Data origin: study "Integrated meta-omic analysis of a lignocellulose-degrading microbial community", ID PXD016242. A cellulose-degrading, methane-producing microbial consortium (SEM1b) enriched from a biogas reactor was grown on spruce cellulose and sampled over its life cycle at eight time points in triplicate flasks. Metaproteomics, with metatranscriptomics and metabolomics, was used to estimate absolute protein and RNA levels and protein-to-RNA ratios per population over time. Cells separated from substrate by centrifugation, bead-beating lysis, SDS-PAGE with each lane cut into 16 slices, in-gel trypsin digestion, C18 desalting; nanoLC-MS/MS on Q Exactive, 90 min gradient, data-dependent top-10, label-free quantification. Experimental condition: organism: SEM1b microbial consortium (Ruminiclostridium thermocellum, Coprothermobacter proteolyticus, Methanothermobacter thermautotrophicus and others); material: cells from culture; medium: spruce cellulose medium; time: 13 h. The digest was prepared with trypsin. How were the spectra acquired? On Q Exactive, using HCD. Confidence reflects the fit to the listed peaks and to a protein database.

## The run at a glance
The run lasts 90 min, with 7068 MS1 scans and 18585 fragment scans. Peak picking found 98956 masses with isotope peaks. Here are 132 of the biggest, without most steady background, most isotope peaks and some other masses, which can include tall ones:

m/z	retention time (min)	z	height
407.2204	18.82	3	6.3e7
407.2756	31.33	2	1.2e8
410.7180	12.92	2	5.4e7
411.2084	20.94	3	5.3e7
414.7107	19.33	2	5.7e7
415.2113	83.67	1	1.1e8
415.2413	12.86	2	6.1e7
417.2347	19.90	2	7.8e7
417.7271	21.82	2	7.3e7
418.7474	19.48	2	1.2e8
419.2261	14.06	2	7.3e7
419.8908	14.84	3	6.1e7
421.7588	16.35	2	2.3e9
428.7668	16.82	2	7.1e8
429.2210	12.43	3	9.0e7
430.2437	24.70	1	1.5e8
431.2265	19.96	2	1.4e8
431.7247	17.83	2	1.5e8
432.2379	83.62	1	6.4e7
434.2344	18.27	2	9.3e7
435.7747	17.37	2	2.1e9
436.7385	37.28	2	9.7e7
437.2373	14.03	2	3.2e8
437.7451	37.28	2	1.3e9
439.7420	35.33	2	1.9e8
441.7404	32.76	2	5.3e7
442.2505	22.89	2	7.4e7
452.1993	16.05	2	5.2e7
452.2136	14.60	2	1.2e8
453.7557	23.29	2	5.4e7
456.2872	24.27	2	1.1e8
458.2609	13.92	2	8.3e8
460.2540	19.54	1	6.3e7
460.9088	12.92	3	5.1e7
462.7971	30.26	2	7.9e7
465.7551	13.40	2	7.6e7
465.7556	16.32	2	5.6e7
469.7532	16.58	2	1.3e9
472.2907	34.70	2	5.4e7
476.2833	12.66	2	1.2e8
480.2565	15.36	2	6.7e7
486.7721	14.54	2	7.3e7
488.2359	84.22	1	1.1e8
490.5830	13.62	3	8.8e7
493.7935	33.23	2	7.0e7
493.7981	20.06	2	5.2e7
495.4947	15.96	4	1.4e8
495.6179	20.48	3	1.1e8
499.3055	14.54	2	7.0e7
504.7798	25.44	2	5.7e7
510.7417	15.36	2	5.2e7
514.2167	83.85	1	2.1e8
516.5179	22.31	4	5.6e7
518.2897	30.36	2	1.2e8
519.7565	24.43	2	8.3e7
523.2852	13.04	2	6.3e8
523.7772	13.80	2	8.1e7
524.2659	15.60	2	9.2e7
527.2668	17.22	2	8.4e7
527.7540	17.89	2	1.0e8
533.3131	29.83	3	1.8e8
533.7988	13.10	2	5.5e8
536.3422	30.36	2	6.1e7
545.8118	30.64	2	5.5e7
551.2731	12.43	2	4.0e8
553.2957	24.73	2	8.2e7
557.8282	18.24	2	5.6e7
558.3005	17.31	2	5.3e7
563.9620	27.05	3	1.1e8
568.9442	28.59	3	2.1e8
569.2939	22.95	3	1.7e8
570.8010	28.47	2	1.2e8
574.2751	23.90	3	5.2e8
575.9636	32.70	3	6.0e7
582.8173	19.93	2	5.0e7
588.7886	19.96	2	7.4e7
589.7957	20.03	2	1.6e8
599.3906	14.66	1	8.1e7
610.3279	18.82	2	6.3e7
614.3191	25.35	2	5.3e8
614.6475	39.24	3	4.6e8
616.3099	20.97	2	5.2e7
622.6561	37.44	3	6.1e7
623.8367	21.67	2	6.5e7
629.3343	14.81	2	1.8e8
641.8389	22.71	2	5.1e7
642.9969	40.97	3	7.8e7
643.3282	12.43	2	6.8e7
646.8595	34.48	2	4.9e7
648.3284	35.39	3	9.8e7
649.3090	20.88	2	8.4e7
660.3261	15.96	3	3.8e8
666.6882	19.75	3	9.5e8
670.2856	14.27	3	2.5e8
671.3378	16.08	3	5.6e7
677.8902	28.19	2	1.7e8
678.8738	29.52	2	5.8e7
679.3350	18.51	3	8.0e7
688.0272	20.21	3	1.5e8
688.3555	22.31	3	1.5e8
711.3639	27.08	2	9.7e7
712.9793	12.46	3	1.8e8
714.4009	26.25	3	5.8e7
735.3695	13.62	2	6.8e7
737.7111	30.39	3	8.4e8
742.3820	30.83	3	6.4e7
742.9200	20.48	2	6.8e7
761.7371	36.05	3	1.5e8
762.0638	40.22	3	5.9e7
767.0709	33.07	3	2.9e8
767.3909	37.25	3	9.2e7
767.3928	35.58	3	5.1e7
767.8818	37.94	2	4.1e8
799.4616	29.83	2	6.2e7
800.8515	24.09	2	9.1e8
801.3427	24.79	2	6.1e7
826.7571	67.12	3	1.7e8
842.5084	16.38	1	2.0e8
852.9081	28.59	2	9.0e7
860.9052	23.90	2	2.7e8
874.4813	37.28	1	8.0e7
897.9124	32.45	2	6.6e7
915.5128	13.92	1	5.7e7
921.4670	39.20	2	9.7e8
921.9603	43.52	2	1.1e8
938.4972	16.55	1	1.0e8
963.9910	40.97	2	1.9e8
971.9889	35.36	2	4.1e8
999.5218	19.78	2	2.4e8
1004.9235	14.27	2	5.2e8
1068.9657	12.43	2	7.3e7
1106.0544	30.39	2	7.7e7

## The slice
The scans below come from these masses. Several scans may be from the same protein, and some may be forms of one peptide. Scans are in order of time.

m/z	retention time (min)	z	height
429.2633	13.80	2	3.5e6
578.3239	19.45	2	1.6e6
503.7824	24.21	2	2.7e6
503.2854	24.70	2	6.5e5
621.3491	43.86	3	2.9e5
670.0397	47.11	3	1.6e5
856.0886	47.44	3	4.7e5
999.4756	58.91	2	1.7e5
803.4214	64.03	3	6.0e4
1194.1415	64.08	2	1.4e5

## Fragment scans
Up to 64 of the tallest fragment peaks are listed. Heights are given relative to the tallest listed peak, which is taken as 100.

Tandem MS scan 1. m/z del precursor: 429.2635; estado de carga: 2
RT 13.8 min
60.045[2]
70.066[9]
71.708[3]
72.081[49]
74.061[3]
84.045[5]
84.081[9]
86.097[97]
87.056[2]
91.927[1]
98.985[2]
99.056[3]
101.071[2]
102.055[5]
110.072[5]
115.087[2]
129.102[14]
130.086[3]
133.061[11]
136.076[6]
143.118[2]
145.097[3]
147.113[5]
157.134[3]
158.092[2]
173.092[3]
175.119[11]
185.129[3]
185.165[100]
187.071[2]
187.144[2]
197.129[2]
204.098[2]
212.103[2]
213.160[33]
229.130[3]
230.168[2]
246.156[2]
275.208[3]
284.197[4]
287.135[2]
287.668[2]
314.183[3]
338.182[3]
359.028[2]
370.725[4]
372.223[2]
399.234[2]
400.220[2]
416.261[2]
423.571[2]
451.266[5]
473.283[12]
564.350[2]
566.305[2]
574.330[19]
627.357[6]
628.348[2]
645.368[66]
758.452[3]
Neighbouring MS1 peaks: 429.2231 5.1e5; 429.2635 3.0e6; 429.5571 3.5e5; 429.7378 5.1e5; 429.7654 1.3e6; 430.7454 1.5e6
Assignments: [(175.12, "y1 +R"), (246.16, "y2 +A"), (416.26, "y4 +GL"), (473.28, "y5 +G"), (574.33, "y6 +T"), (287.67, "y6^2"), (645.37, "y7 +A"), (758.45, "y8 +I"), (213.16, "b2 +VI"), (284.20, "b3 +A"), (158.09, "y1-17"), (229.13, "y2-17"), (399.23, "y4-17"), (627.36, "y7-18"), (314.18, "y7-18^2"), (370.73, "y8-18^2"), (185.17, "a2"), (145.10, "internal AT-28"), (157.13, "internal IA-28"), (173.09, "internal AT"), (185.13, "internal IA"), (287.14, "internal ATGG"), (72.08, "immonium V"), (74.06, "immonium T"), (86.10, "immonium L/I")]
Peptide call: VIATGGLAR - secure

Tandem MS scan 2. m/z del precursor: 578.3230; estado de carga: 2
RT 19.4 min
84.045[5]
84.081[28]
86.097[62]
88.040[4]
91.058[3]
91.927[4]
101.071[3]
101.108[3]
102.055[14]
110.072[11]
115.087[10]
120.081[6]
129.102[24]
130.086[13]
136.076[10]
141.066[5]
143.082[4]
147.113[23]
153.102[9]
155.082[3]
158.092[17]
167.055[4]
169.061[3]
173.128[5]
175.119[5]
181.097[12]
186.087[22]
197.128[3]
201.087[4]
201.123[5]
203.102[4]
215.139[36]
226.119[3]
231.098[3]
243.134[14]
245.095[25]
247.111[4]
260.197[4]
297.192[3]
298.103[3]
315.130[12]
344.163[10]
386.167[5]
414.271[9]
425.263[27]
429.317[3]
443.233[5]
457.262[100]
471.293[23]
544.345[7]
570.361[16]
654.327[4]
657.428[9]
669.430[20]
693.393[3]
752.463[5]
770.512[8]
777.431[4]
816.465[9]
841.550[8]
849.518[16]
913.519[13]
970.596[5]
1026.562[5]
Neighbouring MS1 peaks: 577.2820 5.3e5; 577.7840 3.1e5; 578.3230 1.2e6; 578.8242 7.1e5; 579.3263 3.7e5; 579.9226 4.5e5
Assignments: [(147.11, "y1 +K"), (260.20, "y2 +I"), (414.27, "y4 +PG"), (471.29, "y5 +G"), (570.36, "y6 +V"), (669.43, "y7 +V"), (816.47, "y8 +M(ox)"), (913.52, "y9 +P"), (457.26, "y9^2"), (243.13, "b2 +LE"), (129.10, "y1-18"), (130.09, "y1-17"), (752.46, "y8-64"), (849.52, "y9-64"), (425.26, "y9-64^2"), (215.14, "a2"), (155.08, "internal GP"), (245.10, "internal PM(ox)"), (247.11, "internal M(ox)V"), (344.16, "internal PM(ox)V"), (443.23, "internal PM(ox)VV"), (84.05, "immonium E-18"), (84.08, "immonium K-17"), (86.10, "immonium L/I"), (101.11, "immonium K"), (102.06, "immonium E")]
Peptide call: LEPM(ox)VVGPGIK - probable

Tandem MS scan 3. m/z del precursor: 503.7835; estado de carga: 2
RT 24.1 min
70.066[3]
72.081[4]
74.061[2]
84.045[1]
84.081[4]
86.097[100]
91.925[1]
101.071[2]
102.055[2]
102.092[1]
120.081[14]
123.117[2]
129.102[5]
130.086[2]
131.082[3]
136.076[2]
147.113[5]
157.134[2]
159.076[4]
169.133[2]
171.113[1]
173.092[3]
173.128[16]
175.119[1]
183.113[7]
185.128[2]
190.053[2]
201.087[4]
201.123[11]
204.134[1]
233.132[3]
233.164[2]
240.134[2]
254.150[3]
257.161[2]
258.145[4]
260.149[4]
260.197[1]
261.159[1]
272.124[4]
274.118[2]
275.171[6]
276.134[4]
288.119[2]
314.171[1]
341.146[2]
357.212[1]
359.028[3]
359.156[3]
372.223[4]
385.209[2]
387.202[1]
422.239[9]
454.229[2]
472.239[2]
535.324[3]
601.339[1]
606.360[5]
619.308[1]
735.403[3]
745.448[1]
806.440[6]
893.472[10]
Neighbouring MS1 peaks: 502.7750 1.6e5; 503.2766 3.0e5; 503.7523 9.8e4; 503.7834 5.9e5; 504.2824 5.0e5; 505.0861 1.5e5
Assignments: [(147.11, "y1 +K"), (275.17, "y2 +Q"), (422.24, "y3 +F"), (535.32, "y4 +L"), (606.36, "y5 +A"), (735.40, "y6 +E"), (806.44, "y7 +A"), (893.47, "y8 +S"), (201.12, "b2 +IS"), (472.24, "b5 +AEA"), (129.10, "y1-18"), (130.09, "y1-17"), (257.16, "y2-18"), (258.15, "y2-17"), (183.11, "b2-18"), (254.15, "b3-18"), (454.23, "b5-18"), (173.13, "a2"), (131.08, "internal SA-28"), (157.13, "internal AL-28"), (159.08, "internal SA"), (173.09, "internal AE-28"), (185.13, "internal AL"), (201.09, "internal AE"), (233.16, "internal LF-28"), (261.16, "internal LF"), (272.12, "internal AEA"), (276.13, "internal FQ"), (288.12, "internal SAE"), (314.17, "internal EAL"), (359.16, "internal SAEA"), (385.21, "internal AEAL"), (84.05, "immonium E-18"), (84.08, "immonium K-17"), (86.10, "immonium L/I"), (101.07, "immonium Q"), (102.06, "immonium E"), (120.08, "immonium F")]
Peptide call: ISAEALFQK - secure

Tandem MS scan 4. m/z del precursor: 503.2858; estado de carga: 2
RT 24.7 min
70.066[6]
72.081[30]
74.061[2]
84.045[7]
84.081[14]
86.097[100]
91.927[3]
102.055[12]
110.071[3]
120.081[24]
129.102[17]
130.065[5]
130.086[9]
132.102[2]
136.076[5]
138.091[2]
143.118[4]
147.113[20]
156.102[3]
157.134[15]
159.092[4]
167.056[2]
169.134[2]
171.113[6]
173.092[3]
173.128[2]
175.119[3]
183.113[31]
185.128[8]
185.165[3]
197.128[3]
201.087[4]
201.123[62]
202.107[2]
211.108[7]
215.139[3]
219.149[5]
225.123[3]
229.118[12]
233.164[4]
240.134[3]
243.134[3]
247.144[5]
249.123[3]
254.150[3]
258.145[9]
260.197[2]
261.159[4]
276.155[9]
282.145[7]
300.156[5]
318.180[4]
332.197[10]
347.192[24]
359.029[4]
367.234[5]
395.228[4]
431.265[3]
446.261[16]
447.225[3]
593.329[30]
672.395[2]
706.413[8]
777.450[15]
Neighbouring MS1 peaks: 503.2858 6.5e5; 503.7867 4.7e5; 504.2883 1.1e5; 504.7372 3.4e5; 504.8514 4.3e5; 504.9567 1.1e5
Assignments: [(147.11, "y1 +K"), (276.16, "y2 +E"), (347.19, "y3 +A"), (446.26, "y4 +V"), (593.33, "y5 +F"), (706.41, "y6 +L"), (777.45, "y7 +A"), (229.12, "b2 +EV"), (300.16, "b3 +A"), (129.10, "y1-18"), (130.09, "y1-17"), (258.15, "y2-18"), (211.11, "b2-18"), (282.15, "b3-18"), (395.23, "b4-18"), (102.06, "a1"), (201.12, "a2"), (143.12, "internal VA-28"), (157.13, "internal AL-28"), (171.11, "internal VA"), (173.09, "internal AE-28"), (185.13, "internal AL"), (201.09, "internal AE"), (219.15, "internal FV-28"), (233.16, "internal LF-28"), (247.14, "internal FV"), (261.16, "internal LF"), (318.18, "internal FVA"), (332.20, "internal ALF"), (431.27, "internal VALF"), (447.23, "internal FVAE"), (72.08, "immonium V"), (84.05, "immonium E-18"), (84.08, "immonium K-17"), (86.10, "immonium L/I"), (120.08, "immonium F")]
Peptide call: EVALFVAEK - secure

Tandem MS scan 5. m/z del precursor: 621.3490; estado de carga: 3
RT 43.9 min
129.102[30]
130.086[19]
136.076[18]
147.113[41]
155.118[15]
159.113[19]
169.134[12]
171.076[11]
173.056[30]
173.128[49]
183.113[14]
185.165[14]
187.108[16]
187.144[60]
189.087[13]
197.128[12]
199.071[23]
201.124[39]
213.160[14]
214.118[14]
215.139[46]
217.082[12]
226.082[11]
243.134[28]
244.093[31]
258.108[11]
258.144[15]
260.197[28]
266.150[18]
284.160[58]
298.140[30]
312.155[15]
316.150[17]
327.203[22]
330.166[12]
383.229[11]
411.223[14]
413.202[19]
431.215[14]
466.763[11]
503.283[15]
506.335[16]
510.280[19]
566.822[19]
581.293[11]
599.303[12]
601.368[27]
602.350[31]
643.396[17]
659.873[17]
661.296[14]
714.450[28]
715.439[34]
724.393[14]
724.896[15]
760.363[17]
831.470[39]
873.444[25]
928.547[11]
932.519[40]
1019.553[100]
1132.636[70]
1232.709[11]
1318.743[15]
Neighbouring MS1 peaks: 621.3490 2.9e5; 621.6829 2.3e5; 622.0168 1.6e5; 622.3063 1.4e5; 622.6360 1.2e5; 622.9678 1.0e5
Assignments: [(147.11, "y1 +K"), (260.20, "y2 +L"), (506.34, "y4 +FV"), (643.40, "y5 +H"), (831.47, "y7 +ST"), (932.52, "y8 +T"), (466.76, "y8^2"), (1019.55, "y9 +S"), (510.28, "y9^2"), (1132.64, "y10 +L"), (566.82, "y10^2"), (1318.74, "y12 +SV"), (659.87, "y12^2"), (724.39, "y13^2 +E"), (201.12, "b2 +LS"), (129.10, "y1-18"), (130.09, "y1-17"), (183.11, "b2-18"), (284.16, "b3-18"), (173.13, "a2"), (159.11, "internal SV-28"), (171.08, "internal ST-18"), (185.17, "internal VL-28"), (187.11, "internal SV"), (187.14, "internal TL-28"), (189.09, "internal ST"), (197.13, "internal TL-18"), (199.07, "internal ES-18"), (213.16, "internal VL"), (215.14, "internal TL"), (217.08, "internal ES"), (243.13, "internal LE"), (298.14, "internal ESV-18"), (312.16, "internal LES-18"), (316.15, "internal ESV"), (330.17, "internal LES"), (431.22, "internal STLE"), (724.90, "y13^2 M+1")]
Peptide call: LSTLESVLSTSTHFVLK - secure

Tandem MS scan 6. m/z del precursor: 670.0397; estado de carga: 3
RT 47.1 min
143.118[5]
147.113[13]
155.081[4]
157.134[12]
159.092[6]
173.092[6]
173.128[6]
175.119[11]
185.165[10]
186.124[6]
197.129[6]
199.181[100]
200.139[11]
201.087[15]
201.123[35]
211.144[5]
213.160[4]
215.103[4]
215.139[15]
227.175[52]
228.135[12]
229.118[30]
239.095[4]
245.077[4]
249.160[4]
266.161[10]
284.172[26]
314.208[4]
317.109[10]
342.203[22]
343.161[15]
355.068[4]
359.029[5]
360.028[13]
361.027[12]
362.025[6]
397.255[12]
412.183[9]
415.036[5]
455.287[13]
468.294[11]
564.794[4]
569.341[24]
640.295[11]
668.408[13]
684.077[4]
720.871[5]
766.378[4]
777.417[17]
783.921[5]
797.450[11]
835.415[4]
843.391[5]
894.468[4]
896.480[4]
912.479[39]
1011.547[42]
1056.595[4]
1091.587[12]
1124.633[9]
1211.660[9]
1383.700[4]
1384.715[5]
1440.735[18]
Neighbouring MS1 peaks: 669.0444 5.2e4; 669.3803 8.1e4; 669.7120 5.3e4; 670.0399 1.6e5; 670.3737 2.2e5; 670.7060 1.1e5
Assignments: nothing assigned
Peptide call: none found

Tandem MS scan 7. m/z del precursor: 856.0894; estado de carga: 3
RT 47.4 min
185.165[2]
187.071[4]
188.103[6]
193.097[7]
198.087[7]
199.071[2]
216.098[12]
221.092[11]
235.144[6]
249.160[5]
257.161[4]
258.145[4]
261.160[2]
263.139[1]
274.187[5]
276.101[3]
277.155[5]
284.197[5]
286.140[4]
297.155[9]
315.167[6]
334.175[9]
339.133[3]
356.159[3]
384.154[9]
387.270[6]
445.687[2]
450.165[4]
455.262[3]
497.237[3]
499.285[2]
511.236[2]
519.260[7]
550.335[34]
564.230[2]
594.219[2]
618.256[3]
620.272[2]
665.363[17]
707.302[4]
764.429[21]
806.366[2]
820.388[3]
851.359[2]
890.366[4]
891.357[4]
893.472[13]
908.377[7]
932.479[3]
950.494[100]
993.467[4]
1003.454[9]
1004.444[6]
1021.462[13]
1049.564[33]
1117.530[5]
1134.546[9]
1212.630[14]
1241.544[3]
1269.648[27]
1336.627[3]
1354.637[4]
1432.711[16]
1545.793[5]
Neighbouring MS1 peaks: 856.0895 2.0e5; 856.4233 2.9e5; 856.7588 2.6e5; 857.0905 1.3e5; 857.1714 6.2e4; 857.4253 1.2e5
Assignments: [(274.19, "y2 +VR"), (387.27, "y3 +I"), (550.34, "y4 +Y"), (665.36, "y5 +D"), (764.43, "y6 +V"), (893.47, "y7 +E"), (950.49, "y8 +G"), (1049.56, "y9 +V"), (1212.63, "y10 +Y"), (1269.65, "y11 +G"), (1432.71, "y12 +Y"), (1545.79, "y13 +I"), (216.10, "b2 +NT"), (315.17, "b3 +V"), (851.36, "b8"), (908.38, "b9 +G"), (1021.46, "b10 +I"), (1134.55, "b11 +I"), (1354.64, "b13 +YG"), (257.16, "y2-17"), (932.48, "y8-18"), (198.09, "b2-18"), (199.07, "b2-17"), (297.16, "b3-18"), (618.26, "b6-18"), (890.37, "b9-18"), (891.36, "b9-17"), (1003.45, "b10-18"), (1004.44, "b10-17"), (1117.53, "b11-17"), (1336.63, "b13-18"), (188.10, "a2"), (993.47, "a10"), (187.07, "internal GE"), (193.10, "internal YG-28"), (221.09, "internal YG"), (235.14, "internal YV-28"), (249.16, "internal IY-28"), (258.15, "internal SGI"), (263.14, "internal YV"), (276.10, "internal M(ox)Q"), (277.16, "internal IY"), (284.20, "internal GII"), (286.14, "internal VGE"), (334.18, "internal IYG"), (384.15, "internal YGY"), (450.17, "internal SSM(ox)Q"), (497.24, "internal IYGY")]
Peptide call: NTVSSM(ox)QSGIIYGYVGEVDYIVR - secure

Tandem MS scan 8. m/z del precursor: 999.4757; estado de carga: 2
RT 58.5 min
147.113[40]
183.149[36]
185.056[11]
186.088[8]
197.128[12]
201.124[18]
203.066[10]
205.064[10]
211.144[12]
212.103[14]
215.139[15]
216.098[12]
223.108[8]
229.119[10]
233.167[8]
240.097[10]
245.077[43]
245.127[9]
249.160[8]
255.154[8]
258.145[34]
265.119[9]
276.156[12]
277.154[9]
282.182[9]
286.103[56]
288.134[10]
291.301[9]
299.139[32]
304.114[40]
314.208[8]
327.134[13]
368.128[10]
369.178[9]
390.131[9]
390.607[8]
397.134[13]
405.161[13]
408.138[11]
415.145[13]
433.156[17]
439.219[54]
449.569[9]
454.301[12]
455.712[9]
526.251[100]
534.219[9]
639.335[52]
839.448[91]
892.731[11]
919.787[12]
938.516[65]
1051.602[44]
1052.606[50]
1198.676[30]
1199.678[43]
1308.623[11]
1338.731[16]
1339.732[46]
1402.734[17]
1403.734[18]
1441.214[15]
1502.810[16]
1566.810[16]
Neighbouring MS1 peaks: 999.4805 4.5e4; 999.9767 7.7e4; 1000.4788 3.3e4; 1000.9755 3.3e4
Assignments: [(147.11, "y1 +K"), (276.16, "y2 +E"), (439.22, "y3 +Y"), (526.25, "y4 +S"), (639.34, "y5 +L"), (839.45, "y7 +SL"), (938.52, "y8 +V"), (1051.60, "y9 +I"), (1198.68, "y10 +F"), (1402.73, "y12 +GM(ox)"), (304.11, "b3 +TSD"), (433.16, "b4 +E"), (258.15, "y2-18"), (1338.73, "y12-64"), (286.10, "b3-18"), (415.15, "b4-18"), (405.16, "a4"), (185.06, "internal SD-18"), (201.12, "internal SL"), (203.07, "internal SD"), (205.06, "internal GM(ox)"), (245.08, "internal DE"), (314.21, "internal SLL"), (368.13, "internal YGM(ox)"), (390.13, "internal DEY-18"), (408.14, "internal DEY"), (1052.61, "y9 M+1"), (1199.68, "y10 M+1"), (1403.73, "y12 M+1")]
Peptide call: TSDEYGM(ox)FIVSLLSYEK - secure

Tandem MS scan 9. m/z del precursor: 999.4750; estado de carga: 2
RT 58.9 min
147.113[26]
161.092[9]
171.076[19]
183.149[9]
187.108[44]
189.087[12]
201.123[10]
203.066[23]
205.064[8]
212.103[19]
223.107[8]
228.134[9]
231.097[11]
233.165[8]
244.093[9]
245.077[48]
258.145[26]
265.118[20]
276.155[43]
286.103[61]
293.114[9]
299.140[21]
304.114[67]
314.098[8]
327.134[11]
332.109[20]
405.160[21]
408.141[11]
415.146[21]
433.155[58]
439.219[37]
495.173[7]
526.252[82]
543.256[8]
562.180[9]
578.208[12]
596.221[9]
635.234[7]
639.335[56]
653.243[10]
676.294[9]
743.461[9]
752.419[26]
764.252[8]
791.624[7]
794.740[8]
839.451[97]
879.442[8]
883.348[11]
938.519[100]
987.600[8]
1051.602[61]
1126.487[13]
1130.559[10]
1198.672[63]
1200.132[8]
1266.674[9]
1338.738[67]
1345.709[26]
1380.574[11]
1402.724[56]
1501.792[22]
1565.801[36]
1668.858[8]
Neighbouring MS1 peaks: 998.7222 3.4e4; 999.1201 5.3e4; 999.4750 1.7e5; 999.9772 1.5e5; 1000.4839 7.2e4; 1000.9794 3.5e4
Same precursor as scan 8 and at about the same time. Recurring here: that scan's y3, y4, y5, y7, y8, y9, y10 and y12.
Assignments: [(147.11, "y1 +K"), (276.16, "y2 +E"), (439.22, "y3 +Y"), (526.25, "y4 +S"), (639.34, "y5 +L"), (752.42, "y6 +L"), (839.45, "y7 +S"), (938.52, "y8 +V"), (1051.60, "y9 +I"), (1198.67, "y10 +F"), (1345.71, "y11 +M(ox)"), (1402.72, "y12 +G"), (1565.80, "y13 +Y"), (189.09, "b2 +TS"), (304.11, "b3 +D"), (433.16, "b4 +E"), (596.22, "b5 +Y"), (653.24, "b6 +G"), (258.15, "y2-18"), (1338.74, "y12-64"), (1501.79, "y13-64"), (171.08, "b2-18"), (286.10, "b3-18"), (415.15, "b4-18"), (578.21, "b5-18"), (635.23, "b6-18"), (883.35, "b8-64"), (161.09, "a2"), (405.16, "a4"), (187.11, "internal VS"), (201.12, "internal SL"), (203.07, "internal SD"), (205.06, "internal GM(ox)"), (245.08, "internal DE"), (265.12, "internal EY-28"), (293.11, "internal EY"), (314.10, "internal SDE-18"), (332.11, "internal SDE"), (408.14, "internal DEY"), (495.17, "internal SDEY")]
Peptide call: TSDEYGM(ox)FIVSLLSYEK - secure

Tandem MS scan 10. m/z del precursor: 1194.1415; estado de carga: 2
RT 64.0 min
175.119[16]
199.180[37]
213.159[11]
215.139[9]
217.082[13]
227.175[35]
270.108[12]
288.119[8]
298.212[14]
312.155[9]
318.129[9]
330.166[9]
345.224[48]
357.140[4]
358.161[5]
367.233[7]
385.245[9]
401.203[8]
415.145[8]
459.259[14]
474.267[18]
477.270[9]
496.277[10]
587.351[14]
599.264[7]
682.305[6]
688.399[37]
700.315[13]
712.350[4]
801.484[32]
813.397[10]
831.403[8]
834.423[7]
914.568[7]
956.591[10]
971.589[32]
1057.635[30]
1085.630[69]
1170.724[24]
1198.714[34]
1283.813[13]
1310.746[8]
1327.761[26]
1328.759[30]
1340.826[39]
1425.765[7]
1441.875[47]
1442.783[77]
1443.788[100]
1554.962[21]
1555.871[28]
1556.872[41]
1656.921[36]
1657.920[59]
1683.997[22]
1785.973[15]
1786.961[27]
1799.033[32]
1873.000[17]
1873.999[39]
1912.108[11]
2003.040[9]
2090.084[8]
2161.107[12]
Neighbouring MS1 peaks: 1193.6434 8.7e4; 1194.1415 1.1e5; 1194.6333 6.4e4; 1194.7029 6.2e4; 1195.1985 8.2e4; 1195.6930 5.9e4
Assignments: [(175.12, "y1 +R"), (345.22, "y3 +GL"), (474.27, "y4 +E"), (587.35, "y5 +L"), (688.40, "y6 +T"), (801.48, "y7 +L"), (914.57, "y8 +L"), (971.59, "y9 +G"), (1085.63, "y10 +N"), (1198.71, "y11 +I"), (1327.76, "y12 +E"), (1442.78, "y13 +D"), (1555.87, "y14 +I"), (1656.92, "y15 +T"), (1785.97, "y16 +E"), (1873.00, "y17 +S"), (227.18, "b2 +LI"), (298.21, "b3 +A"), (385.25, "b4 +S"), (831.40, "b8"), (1425.77, "y13-17"), (367.23, "b4-18"), (496.28, "b5-18"), (712.35, "b7-18"), (813.40, "b8-18"), (199.18, "a2"), (215.14, "internal TI"), (217.08, "internal SE"), (270.11, "internal ASE-18"), (288.12, "internal ASE"), (312.16, "internal TID-18"), (318.13, "internal SET"), (330.17, "internal TID"), (358.16, "internal IDE"), (401.20, "internal IASE"), (1328.76, "y12 M+1"), (1443.79, "y13 M+1"), (1556.87, "y14 M+1"), (1657.92, "y15 M+1"), (1786.96, "y16 M+1"), (1874.00, "y17 M+1")]
Peptide call: LIASESETIDEINGLLTLEGLR via the M+1 peak - secure

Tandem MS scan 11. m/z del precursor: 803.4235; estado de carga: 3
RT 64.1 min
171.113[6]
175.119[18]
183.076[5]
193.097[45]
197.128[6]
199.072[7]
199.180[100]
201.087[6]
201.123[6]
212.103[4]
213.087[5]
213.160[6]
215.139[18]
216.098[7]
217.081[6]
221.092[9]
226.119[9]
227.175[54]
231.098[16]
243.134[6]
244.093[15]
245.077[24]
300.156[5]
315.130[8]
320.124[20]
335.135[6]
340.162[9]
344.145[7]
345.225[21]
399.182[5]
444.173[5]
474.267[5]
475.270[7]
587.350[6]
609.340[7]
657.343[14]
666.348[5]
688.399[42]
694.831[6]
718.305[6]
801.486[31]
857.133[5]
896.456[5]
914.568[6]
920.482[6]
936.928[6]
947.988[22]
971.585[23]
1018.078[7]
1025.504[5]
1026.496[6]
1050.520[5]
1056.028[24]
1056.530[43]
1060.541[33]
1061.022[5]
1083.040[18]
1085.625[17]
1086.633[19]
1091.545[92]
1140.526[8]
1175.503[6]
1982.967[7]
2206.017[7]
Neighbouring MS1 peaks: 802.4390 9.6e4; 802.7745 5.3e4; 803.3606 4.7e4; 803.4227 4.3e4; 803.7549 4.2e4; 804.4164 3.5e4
Assignments: [(175.12, "y1 +R"), (345.23, "y3 +GL"), (474.27, "y4 +E"), (587.35, "y5 +L"), (688.40, "y6 +T"), (801.49, "y7 +L"), (914.57, "y8 +L"), (971.59, "y9 +G"), (1085.63, "y10 +N"), (947.99, "y17^2"), (1056.03, "y19^2 +SE"), (1091.55, "y20^2 +A"), (227.18, "b2 +LI"), (1083.04, "y20-17^2"), (199.18, "a2"), (171.11, "internal GL"), (197.13, "internal TI-18"), (199.07, "internal SE-18"), (215.14, "internal TI"), (217.08, "internal SE"), (243.13, "internal EI"), (245.08, "internal DE"), (300.16, "internal LEG"), (1056.53, "y19^2 M+1"), (1086.63, "y10 M+1")]
Peptide call: LIASESETIDEINGLLTLEGLR with a sodium ion in place of a proton (+21.982 Da) (unlocalised) - probable

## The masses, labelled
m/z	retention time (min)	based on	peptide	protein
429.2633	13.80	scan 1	VIATGGLAR	coaX
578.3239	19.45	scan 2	LEPM(ox)VVGPGIK	coaX
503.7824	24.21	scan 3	ISAEALFQK	coaX
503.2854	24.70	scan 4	EVALFVAEK	Transcriptional regulator, AsnC family (A3DCC1)
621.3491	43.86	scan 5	LSTLESVLSTSTHFVLK	Transcriptional regulator, AsnC family (A3DCC1)
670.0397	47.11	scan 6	unknown	-
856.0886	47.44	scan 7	NTVSSM(ox)QSGIIYGYVGEVDYIVR	coaX
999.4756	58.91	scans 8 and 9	TSDEYGM(ox)FIVSLLSYEK	coaX
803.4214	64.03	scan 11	LIASESETIDEINGLLTLEGLR, carrying a sodium ion in place of a proton (+21.982 Da) at an undetermined site	coaX
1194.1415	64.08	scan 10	LIASESETIDEINGLLTLEGLR via the M+1 peak	coaX

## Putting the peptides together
- Scans 1, 2, 3, 7, 8, 9, 10 and 11: 6 peptides of Type III pantothenate kinase (coaX, A3DIK9, Acetivibrio thermocellus). These scans cover residues 35-51, 83-93, 156-164, 183-205 and 218-248 of its 255 residues.
- Scans 4 and 5: 2 peptides of Transcriptional regulator, AsnC family (Cthe_0362, A3DCC1, Acetivibrio thermocellus). These scans cover residues 112-137 of its 159 residues.